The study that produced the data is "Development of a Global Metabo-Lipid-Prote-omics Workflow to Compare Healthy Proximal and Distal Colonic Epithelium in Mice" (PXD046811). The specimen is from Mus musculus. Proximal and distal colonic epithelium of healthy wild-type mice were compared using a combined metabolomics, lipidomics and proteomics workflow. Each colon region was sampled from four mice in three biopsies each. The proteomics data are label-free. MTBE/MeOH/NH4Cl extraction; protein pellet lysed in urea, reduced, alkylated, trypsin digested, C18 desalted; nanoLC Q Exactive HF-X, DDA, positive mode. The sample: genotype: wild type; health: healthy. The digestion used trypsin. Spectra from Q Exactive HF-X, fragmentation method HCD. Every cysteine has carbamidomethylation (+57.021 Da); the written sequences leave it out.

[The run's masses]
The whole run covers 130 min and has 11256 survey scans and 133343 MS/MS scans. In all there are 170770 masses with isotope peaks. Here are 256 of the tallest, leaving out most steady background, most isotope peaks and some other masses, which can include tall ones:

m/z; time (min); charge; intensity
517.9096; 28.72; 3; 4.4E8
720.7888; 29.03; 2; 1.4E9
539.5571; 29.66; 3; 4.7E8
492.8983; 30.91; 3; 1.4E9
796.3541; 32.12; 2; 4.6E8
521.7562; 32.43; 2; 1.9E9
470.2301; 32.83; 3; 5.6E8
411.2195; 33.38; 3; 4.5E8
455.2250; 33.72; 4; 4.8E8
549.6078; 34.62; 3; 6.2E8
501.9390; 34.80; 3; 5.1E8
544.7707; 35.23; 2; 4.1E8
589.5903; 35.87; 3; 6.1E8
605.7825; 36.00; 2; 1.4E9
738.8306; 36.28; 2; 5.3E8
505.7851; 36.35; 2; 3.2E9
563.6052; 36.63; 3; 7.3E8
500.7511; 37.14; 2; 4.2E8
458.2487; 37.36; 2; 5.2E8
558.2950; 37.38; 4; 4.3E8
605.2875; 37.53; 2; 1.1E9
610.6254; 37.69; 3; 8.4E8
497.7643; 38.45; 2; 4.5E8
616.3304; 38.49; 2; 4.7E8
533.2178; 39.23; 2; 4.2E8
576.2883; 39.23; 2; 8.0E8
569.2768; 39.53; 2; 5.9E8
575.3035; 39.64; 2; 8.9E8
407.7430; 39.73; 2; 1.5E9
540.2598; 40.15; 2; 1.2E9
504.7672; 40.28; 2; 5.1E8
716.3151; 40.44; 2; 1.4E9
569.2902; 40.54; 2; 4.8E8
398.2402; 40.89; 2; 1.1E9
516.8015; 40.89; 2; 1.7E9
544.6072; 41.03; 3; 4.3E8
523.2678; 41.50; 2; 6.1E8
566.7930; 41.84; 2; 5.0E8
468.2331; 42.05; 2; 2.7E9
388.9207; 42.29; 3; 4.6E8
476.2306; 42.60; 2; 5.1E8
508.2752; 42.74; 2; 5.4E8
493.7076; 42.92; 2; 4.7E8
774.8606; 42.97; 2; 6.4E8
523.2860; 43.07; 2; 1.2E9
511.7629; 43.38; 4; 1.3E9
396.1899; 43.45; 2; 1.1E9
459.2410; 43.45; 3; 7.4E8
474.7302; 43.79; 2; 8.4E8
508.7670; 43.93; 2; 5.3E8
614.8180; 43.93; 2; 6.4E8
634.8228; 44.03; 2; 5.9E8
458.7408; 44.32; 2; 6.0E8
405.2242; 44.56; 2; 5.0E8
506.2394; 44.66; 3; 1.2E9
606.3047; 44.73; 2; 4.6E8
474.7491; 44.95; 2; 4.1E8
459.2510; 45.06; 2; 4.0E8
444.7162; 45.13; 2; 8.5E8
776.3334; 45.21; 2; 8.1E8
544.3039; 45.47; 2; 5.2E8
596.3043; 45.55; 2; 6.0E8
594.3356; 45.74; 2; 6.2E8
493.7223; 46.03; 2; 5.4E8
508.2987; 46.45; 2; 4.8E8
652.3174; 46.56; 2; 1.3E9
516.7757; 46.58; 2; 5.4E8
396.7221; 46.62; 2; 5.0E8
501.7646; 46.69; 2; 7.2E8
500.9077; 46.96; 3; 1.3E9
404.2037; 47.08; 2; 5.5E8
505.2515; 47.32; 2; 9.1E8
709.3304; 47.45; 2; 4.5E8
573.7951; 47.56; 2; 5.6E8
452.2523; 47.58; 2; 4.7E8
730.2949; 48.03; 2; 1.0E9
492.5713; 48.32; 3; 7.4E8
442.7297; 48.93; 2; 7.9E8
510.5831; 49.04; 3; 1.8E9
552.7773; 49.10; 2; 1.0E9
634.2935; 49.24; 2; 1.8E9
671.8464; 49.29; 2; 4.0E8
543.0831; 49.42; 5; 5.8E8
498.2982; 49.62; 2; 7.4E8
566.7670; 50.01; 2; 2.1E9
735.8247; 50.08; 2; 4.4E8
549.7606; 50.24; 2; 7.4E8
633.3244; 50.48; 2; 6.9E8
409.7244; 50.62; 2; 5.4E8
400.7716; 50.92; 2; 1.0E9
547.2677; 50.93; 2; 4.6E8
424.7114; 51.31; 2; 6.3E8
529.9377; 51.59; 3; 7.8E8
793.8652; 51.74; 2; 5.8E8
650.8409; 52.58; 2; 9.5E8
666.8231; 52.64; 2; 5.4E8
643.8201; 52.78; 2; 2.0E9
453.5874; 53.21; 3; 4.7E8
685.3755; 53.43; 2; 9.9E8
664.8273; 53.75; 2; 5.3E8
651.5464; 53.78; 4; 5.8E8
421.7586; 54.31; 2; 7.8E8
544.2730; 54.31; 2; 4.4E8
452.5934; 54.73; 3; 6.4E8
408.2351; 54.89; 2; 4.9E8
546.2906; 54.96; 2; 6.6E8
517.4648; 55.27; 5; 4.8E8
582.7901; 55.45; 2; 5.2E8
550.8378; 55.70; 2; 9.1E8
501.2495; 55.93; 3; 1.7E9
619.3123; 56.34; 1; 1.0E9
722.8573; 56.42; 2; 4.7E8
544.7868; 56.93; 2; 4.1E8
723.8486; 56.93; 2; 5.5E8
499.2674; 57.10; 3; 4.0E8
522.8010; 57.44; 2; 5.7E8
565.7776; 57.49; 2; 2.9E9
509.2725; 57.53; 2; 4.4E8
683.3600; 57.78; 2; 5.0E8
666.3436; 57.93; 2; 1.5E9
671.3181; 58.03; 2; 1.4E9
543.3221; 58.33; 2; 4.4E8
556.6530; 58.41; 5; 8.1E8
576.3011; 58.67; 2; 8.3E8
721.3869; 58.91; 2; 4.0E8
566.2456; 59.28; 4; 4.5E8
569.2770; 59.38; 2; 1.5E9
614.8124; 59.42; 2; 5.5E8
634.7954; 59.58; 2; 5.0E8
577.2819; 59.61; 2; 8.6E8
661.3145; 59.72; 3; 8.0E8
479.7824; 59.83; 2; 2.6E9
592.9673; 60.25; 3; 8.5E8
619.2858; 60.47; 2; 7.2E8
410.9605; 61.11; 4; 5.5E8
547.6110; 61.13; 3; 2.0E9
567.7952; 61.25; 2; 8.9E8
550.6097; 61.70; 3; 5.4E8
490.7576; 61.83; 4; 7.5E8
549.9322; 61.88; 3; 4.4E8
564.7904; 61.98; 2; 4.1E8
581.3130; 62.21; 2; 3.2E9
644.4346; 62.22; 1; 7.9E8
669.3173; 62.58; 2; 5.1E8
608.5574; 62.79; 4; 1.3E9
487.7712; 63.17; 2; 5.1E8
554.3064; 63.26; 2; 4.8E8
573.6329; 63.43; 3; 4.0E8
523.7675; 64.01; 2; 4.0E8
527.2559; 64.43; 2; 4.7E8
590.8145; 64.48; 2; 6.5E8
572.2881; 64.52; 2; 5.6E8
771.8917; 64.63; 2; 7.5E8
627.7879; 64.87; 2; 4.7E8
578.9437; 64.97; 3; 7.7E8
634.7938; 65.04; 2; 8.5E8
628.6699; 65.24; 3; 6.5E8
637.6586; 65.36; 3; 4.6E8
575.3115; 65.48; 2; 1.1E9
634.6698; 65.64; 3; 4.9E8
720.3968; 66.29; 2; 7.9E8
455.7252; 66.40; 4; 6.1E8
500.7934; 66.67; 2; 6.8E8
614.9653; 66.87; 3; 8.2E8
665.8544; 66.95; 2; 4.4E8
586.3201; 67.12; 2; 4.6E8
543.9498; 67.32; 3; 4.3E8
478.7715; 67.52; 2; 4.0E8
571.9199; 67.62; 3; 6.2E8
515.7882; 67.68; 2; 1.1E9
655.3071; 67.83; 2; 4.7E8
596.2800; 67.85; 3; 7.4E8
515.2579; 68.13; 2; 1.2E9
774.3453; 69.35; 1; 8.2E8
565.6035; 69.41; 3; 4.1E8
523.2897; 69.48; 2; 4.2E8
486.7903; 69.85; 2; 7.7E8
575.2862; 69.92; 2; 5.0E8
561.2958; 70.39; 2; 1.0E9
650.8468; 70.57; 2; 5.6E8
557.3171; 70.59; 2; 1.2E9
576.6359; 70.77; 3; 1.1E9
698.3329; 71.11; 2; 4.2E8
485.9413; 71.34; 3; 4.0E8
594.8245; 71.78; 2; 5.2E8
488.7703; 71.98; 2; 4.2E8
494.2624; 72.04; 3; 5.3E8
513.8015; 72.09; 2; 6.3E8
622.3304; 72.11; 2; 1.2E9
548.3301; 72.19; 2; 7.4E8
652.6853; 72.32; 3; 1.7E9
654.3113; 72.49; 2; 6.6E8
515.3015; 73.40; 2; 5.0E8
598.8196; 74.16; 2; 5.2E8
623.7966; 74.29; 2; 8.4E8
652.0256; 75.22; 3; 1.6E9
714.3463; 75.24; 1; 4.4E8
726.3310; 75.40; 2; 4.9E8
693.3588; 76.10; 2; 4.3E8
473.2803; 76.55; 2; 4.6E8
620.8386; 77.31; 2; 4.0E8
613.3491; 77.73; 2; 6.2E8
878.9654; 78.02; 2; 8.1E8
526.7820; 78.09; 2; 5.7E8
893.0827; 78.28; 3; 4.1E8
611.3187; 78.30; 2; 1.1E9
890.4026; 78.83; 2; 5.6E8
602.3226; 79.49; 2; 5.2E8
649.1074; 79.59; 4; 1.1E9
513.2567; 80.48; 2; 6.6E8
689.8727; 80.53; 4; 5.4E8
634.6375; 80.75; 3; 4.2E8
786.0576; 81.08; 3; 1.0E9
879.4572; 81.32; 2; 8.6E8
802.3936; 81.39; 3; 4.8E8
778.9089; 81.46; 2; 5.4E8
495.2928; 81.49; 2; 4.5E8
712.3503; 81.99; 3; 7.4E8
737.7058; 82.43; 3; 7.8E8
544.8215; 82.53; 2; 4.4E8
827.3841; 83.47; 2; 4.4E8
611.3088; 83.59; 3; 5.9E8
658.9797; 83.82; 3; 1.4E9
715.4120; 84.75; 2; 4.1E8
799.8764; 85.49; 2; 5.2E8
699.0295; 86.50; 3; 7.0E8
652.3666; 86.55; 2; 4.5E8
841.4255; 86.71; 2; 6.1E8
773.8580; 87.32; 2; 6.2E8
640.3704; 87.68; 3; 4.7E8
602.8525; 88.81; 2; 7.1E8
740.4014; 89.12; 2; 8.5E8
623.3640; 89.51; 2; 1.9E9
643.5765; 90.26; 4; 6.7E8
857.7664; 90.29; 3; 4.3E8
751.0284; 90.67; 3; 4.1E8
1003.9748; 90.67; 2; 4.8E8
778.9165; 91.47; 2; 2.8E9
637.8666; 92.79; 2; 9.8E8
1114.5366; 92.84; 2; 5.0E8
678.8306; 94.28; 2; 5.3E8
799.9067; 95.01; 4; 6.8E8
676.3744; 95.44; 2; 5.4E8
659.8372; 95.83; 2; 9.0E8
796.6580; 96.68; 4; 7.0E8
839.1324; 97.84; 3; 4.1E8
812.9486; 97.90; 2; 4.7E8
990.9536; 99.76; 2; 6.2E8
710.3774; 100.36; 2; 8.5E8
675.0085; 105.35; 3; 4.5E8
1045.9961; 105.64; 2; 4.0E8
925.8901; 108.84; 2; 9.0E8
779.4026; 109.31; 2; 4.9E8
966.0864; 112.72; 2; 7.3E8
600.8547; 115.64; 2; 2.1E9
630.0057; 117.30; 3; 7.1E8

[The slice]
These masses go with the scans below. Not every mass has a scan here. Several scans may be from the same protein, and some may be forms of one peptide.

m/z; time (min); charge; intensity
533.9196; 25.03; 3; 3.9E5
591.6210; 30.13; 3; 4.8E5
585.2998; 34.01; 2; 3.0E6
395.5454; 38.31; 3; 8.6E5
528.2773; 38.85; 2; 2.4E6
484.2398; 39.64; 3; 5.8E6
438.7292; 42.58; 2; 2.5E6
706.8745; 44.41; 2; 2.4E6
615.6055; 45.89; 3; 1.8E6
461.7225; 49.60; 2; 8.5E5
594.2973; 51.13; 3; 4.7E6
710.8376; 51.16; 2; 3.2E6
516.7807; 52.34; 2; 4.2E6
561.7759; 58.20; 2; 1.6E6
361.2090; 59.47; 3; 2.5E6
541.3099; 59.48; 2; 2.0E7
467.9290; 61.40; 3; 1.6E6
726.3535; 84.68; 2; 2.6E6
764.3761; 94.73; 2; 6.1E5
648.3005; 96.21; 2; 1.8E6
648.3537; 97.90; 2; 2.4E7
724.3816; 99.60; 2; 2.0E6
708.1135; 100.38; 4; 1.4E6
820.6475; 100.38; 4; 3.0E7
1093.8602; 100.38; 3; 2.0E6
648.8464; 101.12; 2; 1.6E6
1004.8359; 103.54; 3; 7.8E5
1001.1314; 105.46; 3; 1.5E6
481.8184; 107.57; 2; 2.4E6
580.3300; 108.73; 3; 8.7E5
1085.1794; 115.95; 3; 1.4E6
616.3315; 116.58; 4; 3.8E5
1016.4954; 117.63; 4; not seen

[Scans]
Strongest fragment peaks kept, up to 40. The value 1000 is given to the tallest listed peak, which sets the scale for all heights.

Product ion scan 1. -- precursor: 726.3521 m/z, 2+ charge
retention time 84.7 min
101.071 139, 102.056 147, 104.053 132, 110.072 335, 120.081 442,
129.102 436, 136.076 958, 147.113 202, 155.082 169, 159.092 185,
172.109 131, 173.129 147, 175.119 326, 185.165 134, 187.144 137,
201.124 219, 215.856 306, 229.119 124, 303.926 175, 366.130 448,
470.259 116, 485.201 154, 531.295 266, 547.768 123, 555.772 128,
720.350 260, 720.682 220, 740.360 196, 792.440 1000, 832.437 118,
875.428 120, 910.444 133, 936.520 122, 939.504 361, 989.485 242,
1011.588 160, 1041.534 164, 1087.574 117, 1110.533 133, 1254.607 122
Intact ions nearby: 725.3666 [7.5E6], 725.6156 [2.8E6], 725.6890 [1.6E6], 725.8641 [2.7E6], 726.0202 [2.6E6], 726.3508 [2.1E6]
Explained peaks:
y1	175.119
y7	792.440
y8	939.504
y8^2	470.259
b3	366.130
y5-NH3	531.295
imm. F	120.081
imm. Y	136.076
Sequence: SDYFFPFSTGKR, 0.90

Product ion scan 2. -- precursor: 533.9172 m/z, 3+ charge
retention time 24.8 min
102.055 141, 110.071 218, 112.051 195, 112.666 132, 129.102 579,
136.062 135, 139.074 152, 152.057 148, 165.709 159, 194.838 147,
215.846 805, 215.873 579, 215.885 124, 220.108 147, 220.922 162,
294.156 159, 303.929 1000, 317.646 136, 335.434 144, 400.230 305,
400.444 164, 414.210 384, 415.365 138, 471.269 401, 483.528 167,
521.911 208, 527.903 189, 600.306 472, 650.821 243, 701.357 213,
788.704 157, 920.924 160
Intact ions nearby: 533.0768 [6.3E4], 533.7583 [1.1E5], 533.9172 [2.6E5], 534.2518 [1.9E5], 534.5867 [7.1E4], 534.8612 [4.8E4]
Explained peaks:
y3	400.230
y4	471.269
y5	600.306
y6	701.357
b3	414.210
imm. E	102.055
Sequence: REQPGDDTTEAPQR, 0.90

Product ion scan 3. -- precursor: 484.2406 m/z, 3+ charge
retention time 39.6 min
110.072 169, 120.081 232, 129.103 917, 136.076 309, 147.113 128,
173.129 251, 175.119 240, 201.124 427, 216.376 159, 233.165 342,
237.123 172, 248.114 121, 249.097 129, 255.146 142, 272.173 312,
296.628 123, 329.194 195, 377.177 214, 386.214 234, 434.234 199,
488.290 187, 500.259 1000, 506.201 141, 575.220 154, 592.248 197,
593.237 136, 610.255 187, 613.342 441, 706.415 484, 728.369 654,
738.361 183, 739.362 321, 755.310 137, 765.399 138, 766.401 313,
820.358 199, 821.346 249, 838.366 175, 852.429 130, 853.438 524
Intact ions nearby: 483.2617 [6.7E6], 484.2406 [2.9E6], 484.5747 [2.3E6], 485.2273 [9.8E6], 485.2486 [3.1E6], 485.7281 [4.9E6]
Explained peaks:
y1	175.119
y2	272.173
y3	386.214
y4	500.259
y5	613.342
y6	728.369
b5	610.255
b7	838.366
y2-NH3	255.146
b2-H2O	248.114
b2-NH3	249.097
b4-NH3	506.201
b5-H2O	592.248
b5-NH3	593.237
b5-H2O^2	296.628
b7-H2O	820.358
b7-NH3	821.346
SL-CO internal	173.129
SL internal	201.124
imm. H	110.072
Sequence: QHQESLDINNPR, 0.99

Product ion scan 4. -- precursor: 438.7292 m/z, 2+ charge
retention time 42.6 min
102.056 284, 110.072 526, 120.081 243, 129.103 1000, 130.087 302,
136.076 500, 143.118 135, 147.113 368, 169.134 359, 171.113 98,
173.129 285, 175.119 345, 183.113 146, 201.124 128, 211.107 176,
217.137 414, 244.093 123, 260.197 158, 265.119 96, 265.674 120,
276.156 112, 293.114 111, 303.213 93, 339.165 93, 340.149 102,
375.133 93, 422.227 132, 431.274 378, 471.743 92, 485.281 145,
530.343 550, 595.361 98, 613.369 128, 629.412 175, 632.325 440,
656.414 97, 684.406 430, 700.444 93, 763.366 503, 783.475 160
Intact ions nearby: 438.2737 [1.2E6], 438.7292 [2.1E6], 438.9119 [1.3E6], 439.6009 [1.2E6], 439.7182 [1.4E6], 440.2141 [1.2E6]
Explained peaks:
y1	147.113
y2	276.156
y5	632.325
y6	763.366
y1-H2O	129.103
y1-NH3	130.087
a2	217.137
MDQ internal	375.133
imm. E	102.056
Sequence: IMDQIEK, 0.98
Further peaks fit a co-eluting peptide: IRELTAVVQKR (3+, m/z 438.27): y1 175.119, y2 303.213, y3 431.274, y4 530.343, b5 613.369, y5 629.412, b6 684.406, y6 700.444, b7 783.475

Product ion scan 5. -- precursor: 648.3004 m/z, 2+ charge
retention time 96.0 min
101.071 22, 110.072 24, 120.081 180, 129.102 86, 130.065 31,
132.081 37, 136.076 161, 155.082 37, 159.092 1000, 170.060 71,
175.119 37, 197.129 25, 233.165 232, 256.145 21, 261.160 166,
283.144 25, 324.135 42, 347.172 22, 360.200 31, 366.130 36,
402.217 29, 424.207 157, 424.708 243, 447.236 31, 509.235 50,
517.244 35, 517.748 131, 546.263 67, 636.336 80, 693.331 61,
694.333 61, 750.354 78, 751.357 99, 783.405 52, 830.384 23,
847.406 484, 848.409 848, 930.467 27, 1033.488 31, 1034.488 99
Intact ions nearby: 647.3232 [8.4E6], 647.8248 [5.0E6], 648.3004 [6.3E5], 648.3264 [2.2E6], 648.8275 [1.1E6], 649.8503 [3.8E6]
Compared with scan 1, the neutral mass is about 156.10 Da lighter. The peaks in common include scan 1's b3. Moved by the same mass: scan 1's y7 to 636.336 (y6 here), y8 to 783.405 (y7 here).
Explained peaks:
y6	636.336
y7	783.405
y8	930.467
b3	366.130
y1-H2O	129.102
imm. F	120.081
imm. Y	136.076
Sequence: SDYFFPFSTGK, 0.90
Further peaks fit a co-eluting peptide: FLWPGFGENAR (2+, m/z 647.32): y1 175.119, b2 261.160, y3 360.200, b3 447.236, y5 546.263, y6 693.331, y7 750.354, y8 847.406, y9 1033.488

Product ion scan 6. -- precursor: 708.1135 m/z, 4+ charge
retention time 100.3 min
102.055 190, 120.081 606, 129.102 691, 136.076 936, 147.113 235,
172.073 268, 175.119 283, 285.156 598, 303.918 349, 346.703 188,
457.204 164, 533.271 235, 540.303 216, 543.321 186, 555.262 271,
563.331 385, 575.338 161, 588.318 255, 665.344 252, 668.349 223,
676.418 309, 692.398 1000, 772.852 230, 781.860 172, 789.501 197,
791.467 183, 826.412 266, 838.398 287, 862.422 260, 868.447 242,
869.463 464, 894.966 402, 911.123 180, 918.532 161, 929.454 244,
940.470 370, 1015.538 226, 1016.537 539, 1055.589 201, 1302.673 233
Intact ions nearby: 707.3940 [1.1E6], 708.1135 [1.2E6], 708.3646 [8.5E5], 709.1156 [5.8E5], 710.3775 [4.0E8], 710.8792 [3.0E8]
Explained peaks:
y1	147.113
y6	692.398
y6^2	346.703
y7	791.467
b13^2	781.860
b14^2	838.398
y1-H2O	129.102
b13-H2O^2	772.852
b16-H2O^2	929.454
imm. E	102.055
imm. F	120.081
imm. Y	136.076
Sequence: RNEDEDSPNKLYTLVTYVPVTTFK, 0.90
Further peaks fit a co-eluting peptide: GNLLFSLIGEGHR (2+, m/z 706.89): b2 172.073, y1 175.119, b3 285.156, y5 555.262, y6 668.349, y9 1015.538

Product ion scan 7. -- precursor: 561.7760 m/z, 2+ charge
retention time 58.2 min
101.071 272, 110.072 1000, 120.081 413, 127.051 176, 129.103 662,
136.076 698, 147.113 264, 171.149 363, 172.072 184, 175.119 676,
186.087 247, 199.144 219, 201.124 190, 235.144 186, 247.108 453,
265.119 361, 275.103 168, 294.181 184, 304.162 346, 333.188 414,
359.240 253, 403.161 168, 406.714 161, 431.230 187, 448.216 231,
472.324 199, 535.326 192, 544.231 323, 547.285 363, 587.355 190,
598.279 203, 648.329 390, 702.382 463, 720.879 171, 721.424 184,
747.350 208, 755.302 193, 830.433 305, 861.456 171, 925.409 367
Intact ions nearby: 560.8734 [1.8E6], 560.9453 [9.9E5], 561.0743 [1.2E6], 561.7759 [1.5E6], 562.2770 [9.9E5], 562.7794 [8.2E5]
Explained peaks:
y1	175.119
y3	359.240
y4	472.324
y5	587.355
y5^2	294.181
y6	702.382
y7	830.433
y7-H2O^2	406.714
b2-H2O	275.103
b3-H2O	403.161
a2	265.119
imm. Q	101.071
imm. Y	136.076
Sequence: EYQDDLALR, 0.99

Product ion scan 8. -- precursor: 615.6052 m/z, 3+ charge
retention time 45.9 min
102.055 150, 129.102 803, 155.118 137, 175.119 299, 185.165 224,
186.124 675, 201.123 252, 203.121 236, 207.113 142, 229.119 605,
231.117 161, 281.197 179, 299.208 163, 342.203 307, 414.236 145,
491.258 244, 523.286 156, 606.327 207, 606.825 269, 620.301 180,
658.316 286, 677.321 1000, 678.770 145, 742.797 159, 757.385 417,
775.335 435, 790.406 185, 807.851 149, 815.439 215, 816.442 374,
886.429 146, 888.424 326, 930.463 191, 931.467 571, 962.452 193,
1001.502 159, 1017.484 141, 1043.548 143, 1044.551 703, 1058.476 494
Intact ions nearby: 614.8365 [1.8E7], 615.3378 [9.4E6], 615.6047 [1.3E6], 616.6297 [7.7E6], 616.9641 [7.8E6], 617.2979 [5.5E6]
Explained peaks:
y1	175.119
y13^2	807.851
b2	231.117
y11-NH3^2	678.770
y12-NH3^2	742.797
a2	203.121
imm. E	102.055
Sequence: VMLQQGEAMHCPQCR, 0.60 / something else, 0.40
Further peaks fit a co-eluting peptide: GKLDGNQDLIR (2+, m/z 614.84): b2 186.124, b3 299.208, b4 414.236, y7 815.439, y8 930.463, y9 1043.548

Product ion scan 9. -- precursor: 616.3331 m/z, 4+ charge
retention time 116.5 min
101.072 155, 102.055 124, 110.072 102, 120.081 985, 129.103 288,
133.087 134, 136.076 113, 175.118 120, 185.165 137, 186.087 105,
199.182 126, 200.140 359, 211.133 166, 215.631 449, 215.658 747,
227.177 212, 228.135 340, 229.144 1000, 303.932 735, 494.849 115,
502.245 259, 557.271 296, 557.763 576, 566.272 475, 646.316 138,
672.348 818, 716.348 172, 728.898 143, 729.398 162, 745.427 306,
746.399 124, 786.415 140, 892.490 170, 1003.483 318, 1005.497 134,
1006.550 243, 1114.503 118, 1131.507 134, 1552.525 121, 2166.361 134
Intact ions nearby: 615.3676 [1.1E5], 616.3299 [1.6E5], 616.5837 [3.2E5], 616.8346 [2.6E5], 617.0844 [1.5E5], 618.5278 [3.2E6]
Explained peaks:
y1	175.118
y9	1003.483
y9^2	502.245
y10^2	566.272
y12^2	672.348
y13^2	728.898
b2	228.135
b6	745.427
b7	892.490
b8	1006.550
y10-NH3	1114.503
y10-H2O^2	557.271
y10-NH3^2	557.763
a2	200.140
QG internal	186.087
IL-CO internal	199.182
IL internal	227.177
imm. Q	101.072
imm. E	102.055
imm. F	120.081
y13^2 iso1	729.398
Sequence: NLKEIFFNILVQGAEEANKER, 0.90

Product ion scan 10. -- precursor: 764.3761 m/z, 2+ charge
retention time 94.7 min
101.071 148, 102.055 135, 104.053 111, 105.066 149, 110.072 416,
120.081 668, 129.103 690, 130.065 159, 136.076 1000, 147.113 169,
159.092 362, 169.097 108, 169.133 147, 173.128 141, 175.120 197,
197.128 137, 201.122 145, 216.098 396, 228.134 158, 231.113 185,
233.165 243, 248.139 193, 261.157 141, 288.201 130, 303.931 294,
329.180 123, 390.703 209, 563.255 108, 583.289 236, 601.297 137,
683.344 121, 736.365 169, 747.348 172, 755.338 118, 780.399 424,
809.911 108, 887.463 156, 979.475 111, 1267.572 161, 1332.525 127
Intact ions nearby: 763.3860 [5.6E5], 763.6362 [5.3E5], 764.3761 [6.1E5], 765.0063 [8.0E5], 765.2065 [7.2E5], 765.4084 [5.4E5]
Explained peaks:
y1	175.120
y8	979.475
y11	1267.572
b2	261.157
a2	233.165
imm. E	102.055
imm. F	120.081
Sequence: LFSSNDVENIFSR, 0.25 / TLTYRNSMYHNK, 0.05 / something else, 0.70

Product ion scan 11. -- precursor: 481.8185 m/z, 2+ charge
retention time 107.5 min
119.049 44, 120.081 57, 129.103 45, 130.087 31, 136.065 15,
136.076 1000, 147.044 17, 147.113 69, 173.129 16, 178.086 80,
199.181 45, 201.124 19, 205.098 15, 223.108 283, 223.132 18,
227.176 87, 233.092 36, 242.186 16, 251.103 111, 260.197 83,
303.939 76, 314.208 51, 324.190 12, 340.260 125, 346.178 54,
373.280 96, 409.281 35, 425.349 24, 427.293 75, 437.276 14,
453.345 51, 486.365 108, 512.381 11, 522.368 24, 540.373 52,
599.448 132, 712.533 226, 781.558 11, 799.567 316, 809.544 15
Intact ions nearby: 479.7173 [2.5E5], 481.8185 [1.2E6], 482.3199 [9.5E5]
Explained peaks:
y1	147.113
y2	260.197
y3	373.280
y4	486.365
y5	599.448
y6	712.533
y7	799.567
b2	251.103
y1-H2O	129.103
y1-NH3	130.087
y2-H2O	242.186
y7-H2O	781.558
b2-H2O	233.092
b3-H2O	346.178
a2	223.108
SL-CO internal	173.129
LL-CO internal	199.181
SL internal	201.124
LL internal	227.176
SLL internal	314.208
LLL internal	340.260
SLLL internal	427.293
LLLL internal	453.345
imm. Y	136.076
Sequence: YSLLLLLK, 0.99

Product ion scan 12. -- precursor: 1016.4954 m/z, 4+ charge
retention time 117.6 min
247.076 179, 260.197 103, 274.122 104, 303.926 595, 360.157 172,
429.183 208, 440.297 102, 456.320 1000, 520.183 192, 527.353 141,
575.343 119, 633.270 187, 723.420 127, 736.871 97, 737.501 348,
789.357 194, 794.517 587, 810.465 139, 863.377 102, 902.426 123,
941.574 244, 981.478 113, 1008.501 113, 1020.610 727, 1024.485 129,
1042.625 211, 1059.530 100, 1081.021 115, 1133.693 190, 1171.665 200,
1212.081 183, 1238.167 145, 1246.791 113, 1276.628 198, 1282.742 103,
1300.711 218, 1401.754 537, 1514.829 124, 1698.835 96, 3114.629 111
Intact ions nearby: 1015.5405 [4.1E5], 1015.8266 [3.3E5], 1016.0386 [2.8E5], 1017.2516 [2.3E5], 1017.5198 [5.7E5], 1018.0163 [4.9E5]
Explained peaks:
y18^2	1024.485
y19^2	1081.021
b4	440.297
b6	723.420
b7	810.465
b17^2	1008.501
Sequence: LRGLPWSCSIEDVQNFLSDCTIHDGVAGVHFIYTR, 0.60 / something else, 0.40

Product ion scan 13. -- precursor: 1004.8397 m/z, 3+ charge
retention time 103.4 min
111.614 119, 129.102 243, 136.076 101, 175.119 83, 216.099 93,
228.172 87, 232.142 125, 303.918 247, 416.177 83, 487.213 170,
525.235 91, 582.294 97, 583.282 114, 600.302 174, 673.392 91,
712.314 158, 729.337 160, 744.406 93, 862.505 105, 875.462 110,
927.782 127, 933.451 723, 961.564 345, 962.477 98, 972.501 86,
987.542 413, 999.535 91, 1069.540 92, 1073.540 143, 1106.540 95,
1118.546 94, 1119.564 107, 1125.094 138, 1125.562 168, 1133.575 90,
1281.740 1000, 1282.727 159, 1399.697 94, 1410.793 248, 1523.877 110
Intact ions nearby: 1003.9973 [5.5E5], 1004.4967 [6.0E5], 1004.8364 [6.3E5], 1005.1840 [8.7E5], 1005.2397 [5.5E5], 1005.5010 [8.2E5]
Explained peaks:
y1	175.119
y5	673.392
y7	875.462
y9	1119.564
y19^2	1133.575
b2	228.172
b18^2	1069.540
b9-NH3	1073.540
imm. Y	136.076
Sequence: VKEYQVETIVDTLCTNMLSDKEQLR, 0.90

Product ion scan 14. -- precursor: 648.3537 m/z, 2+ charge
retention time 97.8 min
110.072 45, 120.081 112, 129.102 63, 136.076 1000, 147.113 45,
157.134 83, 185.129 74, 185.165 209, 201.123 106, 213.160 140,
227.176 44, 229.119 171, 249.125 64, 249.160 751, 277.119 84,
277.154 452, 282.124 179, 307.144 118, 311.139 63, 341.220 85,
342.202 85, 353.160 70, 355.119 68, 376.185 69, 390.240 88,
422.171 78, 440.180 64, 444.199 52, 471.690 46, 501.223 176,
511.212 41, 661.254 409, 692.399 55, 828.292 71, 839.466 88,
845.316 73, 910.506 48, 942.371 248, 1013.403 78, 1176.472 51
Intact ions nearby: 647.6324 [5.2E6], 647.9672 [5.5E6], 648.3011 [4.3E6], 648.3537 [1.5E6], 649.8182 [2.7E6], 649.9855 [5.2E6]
Explained peaks:
y1	147.113
y6	692.399
y7	839.466
y8	910.506
b2	185.129
y1-H2O	129.102
y2-NH3	277.154
y3-NH3	390.240
a2	157.134
imm. F	120.081
Sequence: LANSAFAVDLFK, 0.90

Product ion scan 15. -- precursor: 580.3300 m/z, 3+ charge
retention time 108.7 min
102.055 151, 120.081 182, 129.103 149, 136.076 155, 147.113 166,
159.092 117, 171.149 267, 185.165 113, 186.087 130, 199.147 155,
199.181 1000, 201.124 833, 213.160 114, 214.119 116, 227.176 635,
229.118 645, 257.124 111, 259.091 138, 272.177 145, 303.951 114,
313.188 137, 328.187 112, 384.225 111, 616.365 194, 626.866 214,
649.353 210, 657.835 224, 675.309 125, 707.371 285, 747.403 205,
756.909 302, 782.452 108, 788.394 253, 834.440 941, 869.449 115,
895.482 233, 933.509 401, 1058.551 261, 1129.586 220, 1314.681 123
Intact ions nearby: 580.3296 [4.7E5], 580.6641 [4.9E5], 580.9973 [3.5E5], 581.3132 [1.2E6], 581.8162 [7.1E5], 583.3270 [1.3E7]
Explained peaks:
y1	147.113
y5	649.353
y7	895.482
y8	1058.551
y9	1129.586
y11	1314.681
y11^2	657.835
y12^2	707.371
y13^2	756.909
b2	227.176
y1-H2O	129.103
a2	199.181
LV-CO internal	185.165
NA internal	186.087
LV internal	213.160
VN internal	214.119
NAA internal	257.124
VVN internal	313.188
VVNA internal	384.225
imm. F	120.081
imm. Y	136.076
imm. W	159.092
Sequence: ILVVNAAYFVGKWMK, 0.99
Further peaks fit a co-eluting peptide: DLVSMIQDLK (2+, m/z 581.31): b2 229.118, b3 328.187, y5 616.365, y6 747.403, y7 834.440, y8 933.509

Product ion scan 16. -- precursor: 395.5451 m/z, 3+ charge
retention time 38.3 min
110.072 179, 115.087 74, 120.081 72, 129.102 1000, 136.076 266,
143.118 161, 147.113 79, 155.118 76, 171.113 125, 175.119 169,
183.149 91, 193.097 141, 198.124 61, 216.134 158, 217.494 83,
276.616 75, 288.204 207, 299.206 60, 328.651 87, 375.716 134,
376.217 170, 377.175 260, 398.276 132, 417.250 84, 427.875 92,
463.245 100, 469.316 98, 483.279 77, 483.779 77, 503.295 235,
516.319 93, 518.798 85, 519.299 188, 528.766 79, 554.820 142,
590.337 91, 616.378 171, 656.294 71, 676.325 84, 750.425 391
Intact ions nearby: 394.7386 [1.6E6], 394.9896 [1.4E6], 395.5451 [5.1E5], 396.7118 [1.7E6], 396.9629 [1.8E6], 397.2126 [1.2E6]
Explained peaks:
y1	175.119
y2	288.204
y4	503.295
y5	616.378
y8^2	463.245
y9^2	528.766
b5-NH3^2	276.616
imm. H	110.072
Sequence: KMGN[+0.9840]HLTNLR, 0.95

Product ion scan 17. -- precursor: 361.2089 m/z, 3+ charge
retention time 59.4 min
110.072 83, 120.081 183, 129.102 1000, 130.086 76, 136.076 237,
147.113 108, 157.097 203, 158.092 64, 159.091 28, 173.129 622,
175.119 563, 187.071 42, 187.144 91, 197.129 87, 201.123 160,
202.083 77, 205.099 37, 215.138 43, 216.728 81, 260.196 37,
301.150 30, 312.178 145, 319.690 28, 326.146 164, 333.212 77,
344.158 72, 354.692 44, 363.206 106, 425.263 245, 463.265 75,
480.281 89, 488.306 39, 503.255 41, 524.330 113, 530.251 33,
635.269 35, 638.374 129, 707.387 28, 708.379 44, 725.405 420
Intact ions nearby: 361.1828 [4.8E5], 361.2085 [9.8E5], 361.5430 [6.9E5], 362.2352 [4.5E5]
Explained peaks:
y1	175.119
y2	312.178
y3	425.263
y4	524.330
y5	638.374
y5^2	319.690
y6	725.405
y6^2	363.206
y8^2	463.265
b2	157.097
y1-NH3	158.092
y6-NH3	708.379
y6-NH3^2	354.692
a2	129.102
SL-CO internal	173.129
SL internal	201.123
SN internal	202.083
SNV internal	301.150
imm. H	110.072
Sequence: GVSLSNVIHR, 0.99

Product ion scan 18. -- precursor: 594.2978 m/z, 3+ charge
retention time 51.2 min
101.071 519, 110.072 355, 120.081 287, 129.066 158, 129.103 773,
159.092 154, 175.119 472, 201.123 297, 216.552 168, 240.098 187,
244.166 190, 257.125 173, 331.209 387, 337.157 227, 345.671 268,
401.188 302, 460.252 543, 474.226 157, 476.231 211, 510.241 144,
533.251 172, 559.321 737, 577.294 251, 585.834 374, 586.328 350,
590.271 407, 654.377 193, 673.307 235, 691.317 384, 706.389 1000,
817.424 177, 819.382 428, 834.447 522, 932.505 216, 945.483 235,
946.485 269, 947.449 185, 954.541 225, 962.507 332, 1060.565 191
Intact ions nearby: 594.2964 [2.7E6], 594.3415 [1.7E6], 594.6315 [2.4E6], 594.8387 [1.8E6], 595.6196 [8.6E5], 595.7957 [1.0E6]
Explained peaks:
y1	175.119
y3	331.209
y4	460.252
y5	559.321
y6	706.389
y7	834.447
y8	962.507
b4	476.231
b5	533.251
b6	590.271
b7	691.317
b8	819.382
b9^2	474.226
y7-NH3	817.424
y8-NH3	945.483
b7-H2O	673.307
b7-H2O^2	337.157
b8-H2O^2	401.188
QQ internal	257.125
imm. Q	101.071
imm. F	120.081
y8-NH3 iso1	946.485
Sequence: RTSMGGTQQQFVEGVR, 0.99

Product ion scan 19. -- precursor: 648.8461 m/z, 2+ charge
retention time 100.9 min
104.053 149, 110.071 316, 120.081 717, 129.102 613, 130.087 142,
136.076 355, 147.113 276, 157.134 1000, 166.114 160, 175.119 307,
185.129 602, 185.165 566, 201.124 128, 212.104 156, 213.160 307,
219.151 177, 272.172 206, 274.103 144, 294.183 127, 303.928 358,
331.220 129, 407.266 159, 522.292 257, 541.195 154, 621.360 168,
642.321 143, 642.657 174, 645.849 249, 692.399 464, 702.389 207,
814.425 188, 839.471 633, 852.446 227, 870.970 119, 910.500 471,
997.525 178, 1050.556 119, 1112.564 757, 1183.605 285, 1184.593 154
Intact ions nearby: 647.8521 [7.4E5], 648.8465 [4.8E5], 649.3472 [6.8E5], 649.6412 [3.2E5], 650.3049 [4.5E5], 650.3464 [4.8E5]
Against scan 14, the neutral mass is about 0.98 Da heavier. Shared peaks include scan 14's b2, y1, y6, y7 and y8.
Explained peaks:
y1	147.113
y2	294.183
y3	407.266
y4	522.292
y5	621.360
y6	692.399
y7	839.471
y8	910.500
y9	997.525
y10	1112.564
y11	1183.605
b2	185.129
y1-H2O	129.102
y1-NH3	130.087
a2	157.134
AN[+0.9840]S internal	274.103
imm. F	120.081
Sequence: LAN[+0.9840]SAFAVDLFK, 0.99

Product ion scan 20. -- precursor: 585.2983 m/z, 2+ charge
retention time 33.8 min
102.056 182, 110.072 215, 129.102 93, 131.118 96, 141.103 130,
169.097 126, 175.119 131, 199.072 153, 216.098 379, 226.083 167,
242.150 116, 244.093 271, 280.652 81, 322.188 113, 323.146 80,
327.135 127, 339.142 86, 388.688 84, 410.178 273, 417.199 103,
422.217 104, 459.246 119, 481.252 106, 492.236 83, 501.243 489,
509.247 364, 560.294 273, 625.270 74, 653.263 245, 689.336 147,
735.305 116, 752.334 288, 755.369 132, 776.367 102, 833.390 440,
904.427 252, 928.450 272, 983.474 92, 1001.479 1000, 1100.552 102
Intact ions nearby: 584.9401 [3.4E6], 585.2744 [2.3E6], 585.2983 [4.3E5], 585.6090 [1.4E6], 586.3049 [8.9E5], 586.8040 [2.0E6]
Explained peaks:
y1	175.119
y9	928.450
b2	242.150
imm. E	102.056
Sequence: LQGPEEQAAAR, 0.60 / something else, 0.40
Further peaks fit a co-eluting peptide: NESGGHAVPAGSETHFR (3+, m/z 584.94): b2 244.093, y2 322.188, y3 459.246, y4 560.294, b7 653.263, y5 689.336, b8 752.334, y6 776.367, y7 833.390, y8 904.427, y9 1001.479, y10 1100.552

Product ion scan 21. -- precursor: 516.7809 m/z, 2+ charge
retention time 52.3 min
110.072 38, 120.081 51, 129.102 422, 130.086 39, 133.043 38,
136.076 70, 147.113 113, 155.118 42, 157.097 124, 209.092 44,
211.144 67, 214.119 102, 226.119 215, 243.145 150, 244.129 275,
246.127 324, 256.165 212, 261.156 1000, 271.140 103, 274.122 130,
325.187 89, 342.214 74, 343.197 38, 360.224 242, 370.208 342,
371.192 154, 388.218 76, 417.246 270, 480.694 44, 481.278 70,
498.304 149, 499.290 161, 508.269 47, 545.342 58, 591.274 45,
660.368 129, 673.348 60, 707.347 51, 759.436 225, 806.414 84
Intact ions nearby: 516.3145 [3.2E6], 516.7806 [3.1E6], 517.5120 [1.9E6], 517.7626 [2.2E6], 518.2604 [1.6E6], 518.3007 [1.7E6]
Explained peaks:
y1	147.113
y4	545.342
y5	660.368
y6	759.436
b2	274.122
y1-H2O	129.102
y1-NH3	130.086
a1	133.043
a2	246.127
precursor-NH3^2	508.269
Sequence: CLVDELRK, 0.99

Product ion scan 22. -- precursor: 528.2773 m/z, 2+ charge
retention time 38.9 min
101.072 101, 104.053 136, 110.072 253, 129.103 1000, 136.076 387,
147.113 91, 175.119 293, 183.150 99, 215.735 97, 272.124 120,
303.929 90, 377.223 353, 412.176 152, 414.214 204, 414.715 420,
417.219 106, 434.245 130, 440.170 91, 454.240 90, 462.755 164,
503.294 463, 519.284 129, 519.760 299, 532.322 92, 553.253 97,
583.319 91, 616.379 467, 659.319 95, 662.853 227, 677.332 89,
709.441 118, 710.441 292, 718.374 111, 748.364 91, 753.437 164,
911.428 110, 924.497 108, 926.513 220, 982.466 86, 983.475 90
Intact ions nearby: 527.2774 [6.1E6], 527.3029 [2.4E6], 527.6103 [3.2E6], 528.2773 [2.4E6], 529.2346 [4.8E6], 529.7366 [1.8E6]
Compared with scan 16, this peptide measures about 129.07 Da lighter. Shared peaks include that scan's y1, y4 and y5.
Explained peaks:
y1	175.119
y4	503.294
y5	616.379
y6	753.437
y6^2	377.223
y7^2	434.245
y8	924.497
y8^2	462.755
b4	440.170
b5	553.253
y8-NH3^2	454.240
a4	412.176
precursor-NH3^2	519.760
imm. M	104.053
imm. H	110.072
Sequence: MGNHLTNLR, 0.99

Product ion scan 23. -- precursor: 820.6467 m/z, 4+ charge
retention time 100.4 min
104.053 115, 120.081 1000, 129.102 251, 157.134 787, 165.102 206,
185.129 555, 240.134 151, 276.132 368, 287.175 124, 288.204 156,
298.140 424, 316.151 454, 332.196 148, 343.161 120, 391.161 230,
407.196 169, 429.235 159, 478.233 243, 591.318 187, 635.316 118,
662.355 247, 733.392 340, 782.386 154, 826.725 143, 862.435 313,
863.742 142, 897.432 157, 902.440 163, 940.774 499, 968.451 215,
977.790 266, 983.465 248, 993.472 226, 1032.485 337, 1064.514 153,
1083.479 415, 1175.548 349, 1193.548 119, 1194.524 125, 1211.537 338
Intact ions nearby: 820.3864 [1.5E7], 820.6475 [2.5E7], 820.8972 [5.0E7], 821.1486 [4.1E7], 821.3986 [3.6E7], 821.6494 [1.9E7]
Explained peaks:
y3	407.196
y4	478.233
y5	591.318
y6	662.355
y7	733.392
y8	862.435
y9	993.472
y10	1064.514
y11	1193.548
y16^2	897.432
y21^2	1175.548
y22^3	826.725
y24^3	902.440
y25^3	940.774
y26^3	983.465
y27^3	1032.485
b2	185.129
b3	332.196
y1-H2O	129.102
a2	157.134
FQ internal	276.132
QDV internal	343.161
FQD internal	391.161
imm. M	104.053
imm. F	120.081
Sequence: ALFQDVQKPSQDEWGKTQEAMEAALAMEK, 0.99
Further peaks fit a co-eluting peptide: DSLLQDGEFTMDLR (2+, m/z 820.39): y2 288.204, b3 316.151, b4 429.235, y5 635.316, y6 782.386, y8 968.451, y9 1083.479, y10 1211.537

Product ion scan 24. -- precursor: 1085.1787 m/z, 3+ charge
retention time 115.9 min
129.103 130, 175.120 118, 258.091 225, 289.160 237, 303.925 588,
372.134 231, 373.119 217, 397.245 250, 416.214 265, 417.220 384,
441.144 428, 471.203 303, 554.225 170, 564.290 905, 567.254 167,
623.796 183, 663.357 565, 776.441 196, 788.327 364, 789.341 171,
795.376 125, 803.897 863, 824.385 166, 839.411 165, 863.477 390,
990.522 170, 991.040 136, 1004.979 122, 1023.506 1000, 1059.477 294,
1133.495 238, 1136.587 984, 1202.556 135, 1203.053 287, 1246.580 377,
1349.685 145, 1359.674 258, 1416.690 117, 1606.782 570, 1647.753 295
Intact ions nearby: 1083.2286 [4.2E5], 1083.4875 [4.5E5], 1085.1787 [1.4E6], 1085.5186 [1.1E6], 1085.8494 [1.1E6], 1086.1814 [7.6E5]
Explained peaks:
y1	175.120
y2	289.160
y3	417.220
y4	564.290
y5	663.357
y6	776.441
y7	863.477
y8	1023.506
y9	1136.587
y11	1349.685
y13	1606.782
y13^2	803.897
y14^2	839.411
b4	416.214
b7	788.327
b10	1133.495
b10^2	567.254
b11	1246.580
b11^2	623.796
b12	1359.674
b13	1416.690
b15	1647.753
b15^2	824.385
b19^2	1059.477
y13-NH3^2	795.376
PC internal	258.091
PCN internal	372.134
PCD internal	373.119
PCNV internal	471.203
Sequence: TKGEPCDPTFILGCAPCNVICSIVFQNR, 0.99

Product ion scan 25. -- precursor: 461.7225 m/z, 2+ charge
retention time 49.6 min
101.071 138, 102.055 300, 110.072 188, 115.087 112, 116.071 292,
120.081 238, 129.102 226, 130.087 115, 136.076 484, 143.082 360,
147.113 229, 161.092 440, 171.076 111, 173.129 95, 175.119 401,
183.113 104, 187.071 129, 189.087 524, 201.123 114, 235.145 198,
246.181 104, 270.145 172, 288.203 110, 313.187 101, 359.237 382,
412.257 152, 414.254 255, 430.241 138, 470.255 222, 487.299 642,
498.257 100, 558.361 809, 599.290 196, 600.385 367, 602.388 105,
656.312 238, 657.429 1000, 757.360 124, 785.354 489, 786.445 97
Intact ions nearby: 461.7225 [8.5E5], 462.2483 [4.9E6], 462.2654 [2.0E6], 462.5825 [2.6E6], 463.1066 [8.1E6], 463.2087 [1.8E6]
Explained peaks:
y1	147.113
y1-H2O	129.102
y1-NH3	130.087
Sequence: SDDLACLK via the M+1 peak, 0.40 / something else, 0.60

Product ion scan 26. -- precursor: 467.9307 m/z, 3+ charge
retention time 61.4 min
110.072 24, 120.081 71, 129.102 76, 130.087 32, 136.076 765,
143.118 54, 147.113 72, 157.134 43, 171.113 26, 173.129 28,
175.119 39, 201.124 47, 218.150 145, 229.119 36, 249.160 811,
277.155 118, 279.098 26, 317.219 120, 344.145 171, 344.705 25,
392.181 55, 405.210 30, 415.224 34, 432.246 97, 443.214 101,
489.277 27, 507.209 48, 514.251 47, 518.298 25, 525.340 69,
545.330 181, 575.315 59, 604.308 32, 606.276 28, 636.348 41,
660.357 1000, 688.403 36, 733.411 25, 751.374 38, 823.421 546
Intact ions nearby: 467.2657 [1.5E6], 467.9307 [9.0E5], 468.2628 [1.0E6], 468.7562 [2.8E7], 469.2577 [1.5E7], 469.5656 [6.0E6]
Explained peaks:
y1	175.119
y3	405.210
y4	518.298
y5	575.315
y6	688.403
y6^2	344.705
Sequence: KSELAANLGLTER, 0.90
Further peaks fit a co-eluting peptide: LYDIDVAK (2+, m/z 468.76): y1 147.113, y2 218.150, b2 277.155, y3 317.219, b3 392.181, y4 432.246, y5 545.330, y6 660.357, y7 823.421

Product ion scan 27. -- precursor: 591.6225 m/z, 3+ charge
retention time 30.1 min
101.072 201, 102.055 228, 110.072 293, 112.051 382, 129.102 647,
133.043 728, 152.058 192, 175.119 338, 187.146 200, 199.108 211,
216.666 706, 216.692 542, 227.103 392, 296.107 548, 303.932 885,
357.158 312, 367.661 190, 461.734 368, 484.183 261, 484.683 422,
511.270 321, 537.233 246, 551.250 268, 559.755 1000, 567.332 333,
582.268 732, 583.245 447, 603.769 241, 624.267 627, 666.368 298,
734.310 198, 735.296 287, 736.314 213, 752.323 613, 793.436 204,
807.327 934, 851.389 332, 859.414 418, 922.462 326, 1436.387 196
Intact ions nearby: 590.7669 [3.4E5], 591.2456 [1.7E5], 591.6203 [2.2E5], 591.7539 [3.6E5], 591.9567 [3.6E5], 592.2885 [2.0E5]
Explained peaks:
y4	537.233
y5	624.267
y6	752.323
y7	851.389
y10^2	603.769
b8	922.462
b8^2	461.734
b9^2	511.270
y1-H2O	129.102
y6-H2O	734.310
y6-NH3	735.296
y6-H2O^2	367.661
imm. Q	101.072
imm. E	102.055
imm. H	110.072
imm. C(cam)	133.043
Sequence: HKTVTPEEVQSTCEK, 0.90

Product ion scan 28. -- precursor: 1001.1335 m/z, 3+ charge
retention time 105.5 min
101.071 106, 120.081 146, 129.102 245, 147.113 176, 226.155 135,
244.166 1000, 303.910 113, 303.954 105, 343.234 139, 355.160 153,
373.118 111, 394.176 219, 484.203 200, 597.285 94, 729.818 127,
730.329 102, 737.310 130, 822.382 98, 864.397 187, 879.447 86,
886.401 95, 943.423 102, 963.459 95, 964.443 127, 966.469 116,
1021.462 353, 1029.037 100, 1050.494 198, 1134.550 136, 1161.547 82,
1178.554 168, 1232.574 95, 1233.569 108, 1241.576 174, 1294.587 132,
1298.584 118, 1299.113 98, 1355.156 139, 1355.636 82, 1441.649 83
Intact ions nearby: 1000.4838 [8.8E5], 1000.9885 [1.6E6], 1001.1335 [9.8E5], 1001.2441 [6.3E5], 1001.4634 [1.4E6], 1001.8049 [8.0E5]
Explained peaks:
y1	147.113
y3	394.176
y6	737.310
y8	964.443
y9	1021.462
y10	1134.550
y11	1294.587
y12	1441.649
y1-H2O	129.102
imm. Q	101.071
imm. F	120.081
Sequence: TDTKPVQMMNLEATFCLGNIDDISCK, 0.90

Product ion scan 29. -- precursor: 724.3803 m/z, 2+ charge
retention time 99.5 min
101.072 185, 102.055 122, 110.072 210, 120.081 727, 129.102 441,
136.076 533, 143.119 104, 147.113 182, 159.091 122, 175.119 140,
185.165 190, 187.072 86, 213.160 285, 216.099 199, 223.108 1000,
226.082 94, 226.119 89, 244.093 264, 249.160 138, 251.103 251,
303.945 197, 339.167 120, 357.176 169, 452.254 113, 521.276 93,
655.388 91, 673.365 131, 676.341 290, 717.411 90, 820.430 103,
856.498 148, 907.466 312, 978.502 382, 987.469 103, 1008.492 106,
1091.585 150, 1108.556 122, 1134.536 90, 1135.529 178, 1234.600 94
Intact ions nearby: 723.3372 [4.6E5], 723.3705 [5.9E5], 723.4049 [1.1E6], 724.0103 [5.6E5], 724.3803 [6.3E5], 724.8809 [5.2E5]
Explained peaks:
y1	175.119
y6	673.365
y7	820.430
y8	907.466
y9	978.502
y10	1091.585
b2	244.093
b3	357.176
b2-H2O	226.082
b3-H2O	339.167
b4-H2O	452.254
a1	102.055
a2	216.099
imm. F	120.081
Sequence: ENLLASFGDNIVR, 0.99

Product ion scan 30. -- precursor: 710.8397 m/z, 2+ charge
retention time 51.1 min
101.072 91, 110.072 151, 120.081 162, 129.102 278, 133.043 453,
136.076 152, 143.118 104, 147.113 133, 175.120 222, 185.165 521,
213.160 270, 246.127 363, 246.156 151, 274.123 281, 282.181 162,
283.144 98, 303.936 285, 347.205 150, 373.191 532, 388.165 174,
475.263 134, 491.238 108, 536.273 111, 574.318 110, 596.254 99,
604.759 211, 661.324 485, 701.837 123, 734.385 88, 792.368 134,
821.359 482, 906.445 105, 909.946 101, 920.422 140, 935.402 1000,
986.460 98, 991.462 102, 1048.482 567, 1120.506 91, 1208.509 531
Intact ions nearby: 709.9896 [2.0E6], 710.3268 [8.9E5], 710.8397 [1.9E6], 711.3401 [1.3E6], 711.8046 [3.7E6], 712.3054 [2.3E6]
Explained peaks:
y1	175.120
y2	246.156
y3	347.205
y4	475.263
y6	661.324
y7	821.359
y8	935.402
y9	1048.482
y10	1208.509
y10^2	604.759
b2	213.160
b3	373.191
y10-NH3^2	596.254
a2	185.165
precursor-H2O^2	701.837
LC-CO internal	246.127
LC internal	274.123
CLN internal	388.165
imm. Q	101.072
imm. C(cam)	133.043
Sequence: VLCLNCGEQTAR, 0.99

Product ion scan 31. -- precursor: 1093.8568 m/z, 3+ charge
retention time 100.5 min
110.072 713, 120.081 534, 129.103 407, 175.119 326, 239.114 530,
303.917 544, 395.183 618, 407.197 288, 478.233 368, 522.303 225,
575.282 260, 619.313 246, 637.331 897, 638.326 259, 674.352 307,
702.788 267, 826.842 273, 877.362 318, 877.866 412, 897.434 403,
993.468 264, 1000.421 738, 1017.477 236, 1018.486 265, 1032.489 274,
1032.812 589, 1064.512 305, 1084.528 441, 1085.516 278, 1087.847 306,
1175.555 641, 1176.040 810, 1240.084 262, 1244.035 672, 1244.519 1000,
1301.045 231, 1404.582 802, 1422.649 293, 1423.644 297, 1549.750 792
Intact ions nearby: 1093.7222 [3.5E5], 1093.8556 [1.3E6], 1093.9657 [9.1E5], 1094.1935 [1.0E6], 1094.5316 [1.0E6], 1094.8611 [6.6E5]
The same neutral mass as scan 23, at another charge and at about the same time. Recurring here: scan 23's y3, y4, y9, y10, y16^2 and y27^3.
Explained peaks:
y3	407.197
y4	478.233
y9	993.468
y10	1064.512
y13	1422.649
y16^2	897.434
y27^3	1032.489
b5	575.282
b6	674.352
y1-H2O	129.103
precursor-H2O^3	1087.847
imm. F	120.081
y13 iso1	1423.644
Sequence: ALFQDVQKPSQDEWGKTQEAMEAALAMEK, 0.90

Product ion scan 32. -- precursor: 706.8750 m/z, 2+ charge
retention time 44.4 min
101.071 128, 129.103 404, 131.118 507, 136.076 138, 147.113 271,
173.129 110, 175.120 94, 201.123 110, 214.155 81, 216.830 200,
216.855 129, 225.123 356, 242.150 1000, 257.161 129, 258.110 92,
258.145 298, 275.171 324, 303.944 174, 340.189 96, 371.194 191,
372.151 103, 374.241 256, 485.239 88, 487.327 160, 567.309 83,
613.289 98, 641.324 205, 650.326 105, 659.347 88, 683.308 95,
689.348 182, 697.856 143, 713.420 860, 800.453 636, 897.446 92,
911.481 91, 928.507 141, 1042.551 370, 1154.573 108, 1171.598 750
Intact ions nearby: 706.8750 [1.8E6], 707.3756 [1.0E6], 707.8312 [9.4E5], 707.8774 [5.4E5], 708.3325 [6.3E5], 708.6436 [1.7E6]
Explained peaks:
y1	147.113
y2	275.171
y3	374.241
y4	487.327
y6	713.420
y7	800.453
y8	928.507
y9	1042.551
y10	1171.598
y11^2	650.326
b2	242.150
b3	371.194
b4	485.239
b5	613.289
y1-H2O	129.103
y2-H2O	257.161
y2-NH3	258.145
y8-NH3	911.481
y10-NH3	1154.573
y11-H2O^2	641.324
b2-NH3	225.123
b6-NH3	683.308
a2	214.155
precursor-H2O^2	697.856
QE internal	258.110
PEL internal	340.189
QEN internal	372.151
imm. Q	101.071
Sequence: LQENQSPELVQK, 0.99

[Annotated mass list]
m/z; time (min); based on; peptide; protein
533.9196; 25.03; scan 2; REQPGDDTTEAPQR; Os9
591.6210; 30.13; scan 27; HKTVTPEEVQSTCEK; Ly75
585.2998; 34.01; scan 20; LQGPEEQAAAR (uncertain); Os9, if the peptide is right
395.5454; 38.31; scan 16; KMGN[+0.9840]HLTNLR; Ftl1
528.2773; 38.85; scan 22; MGNHLTNLR; Ftl1
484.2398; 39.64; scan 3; QHQESLDINNPR; Cyp2c65
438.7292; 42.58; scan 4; IMDQIEK; Rabgef1
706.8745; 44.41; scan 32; LQENQSPELVQK; Os9
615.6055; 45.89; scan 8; VMLQQGEAMHCPQCR (uncertain); Rbck1, if the peptide is right
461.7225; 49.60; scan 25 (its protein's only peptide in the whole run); SDDLACLK via the M+1 peak (only a guess); Sirt4, if the peptide is right (rests on one peptide)
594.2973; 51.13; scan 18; RTSMGGTQQQFVEGVR; Ctnnb1
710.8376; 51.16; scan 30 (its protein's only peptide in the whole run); VLCLNCGEQTAR; Sirt4 (rests on one peptide)
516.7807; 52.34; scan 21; CLVDELRK; Cyp2c65
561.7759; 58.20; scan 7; EYQDDLALR; Rbck1
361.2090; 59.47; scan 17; GVSLSNVIHR; Serpinb5
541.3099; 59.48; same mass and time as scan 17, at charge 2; GVSLSNVIHR; Serpinb5
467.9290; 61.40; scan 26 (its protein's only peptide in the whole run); KSELAANLGLTER; Cdx1 (rests on one peptide)
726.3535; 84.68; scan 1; SDYFFPFSTGKR; Cyp2c65
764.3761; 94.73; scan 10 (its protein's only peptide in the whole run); LFSSNDVENIFSR (only a guess); Sos1, if the peptide is right (rests on one peptide)
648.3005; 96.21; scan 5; SDYFFPFSTGK; Cyp2c65
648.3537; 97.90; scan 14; LANSAFAVDLFK; Serpinb5
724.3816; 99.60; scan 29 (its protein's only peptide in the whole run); ENLLASFGDNIVR; Jmjd8 (rests on one peptide)
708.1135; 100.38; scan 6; RNEDEDSPNKLYTLVTYVPVTTFK; -
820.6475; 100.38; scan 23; ALFQDVQKPSQDEWGKTQEAMEAALAMEK; Ftl1
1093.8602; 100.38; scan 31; ALFQDVQKPSQDEWGKTQEAMEAALAMEK; Ftl1
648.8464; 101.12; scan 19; LAN[+0.9840]SAFAVDLFK; Serpinb5
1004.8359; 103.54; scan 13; VKEYQVETIVDTLCTNMLSDKEQLR; Cand1
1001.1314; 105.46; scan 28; TDTKPVQMMNLEATFCLGNIDDISCK; Serpinb5
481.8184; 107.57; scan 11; YSLLLLLK; Cyp2c65
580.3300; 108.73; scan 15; ILVVNAAYFVGKWMK; Serpinb5
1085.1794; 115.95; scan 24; TKGEPCDPTFILGCAPCNVICSIVFQNR; Cyp2c65
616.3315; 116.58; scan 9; NLKEIFFNILVQGAEEANKER; Os9
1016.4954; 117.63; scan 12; LRGLPWSCSIEDVQNFLSDCTIHDGVAGVHFIYTR (uncertain); Hnrnpf, if the peptide is right

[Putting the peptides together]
- Scans 1, 3, 5, 11, 21 and 24: 6 peptides of unspecific monooxygenase (Cyp2c65, Q148B1). These scans cover residues 151-186, 250-261, 308-315 and 422-433 of its 490 residues.
- Scans 2, 9 and 32: 3 peptides of Protein OS-9 (Os9, Q8K2C7). These scans cover residues 383-396, 509-520 and 622-642 of its 672 residues. Scan 20 may belong here too.
- Scans 14, 15, 17, 19 and 28: 4 peptides of Serpin B5 (Serpinb5, P70124). These scans cover residues 6-17, 159-173, 190-215 and 312-321 of its 375 residues.
- Scans 16, 22, 23 and 31: 3 peptides of Ferritin light chain 1 (Ftl1, P29391). These scans cover residues 77-105 and 144-153 of its 183 residues.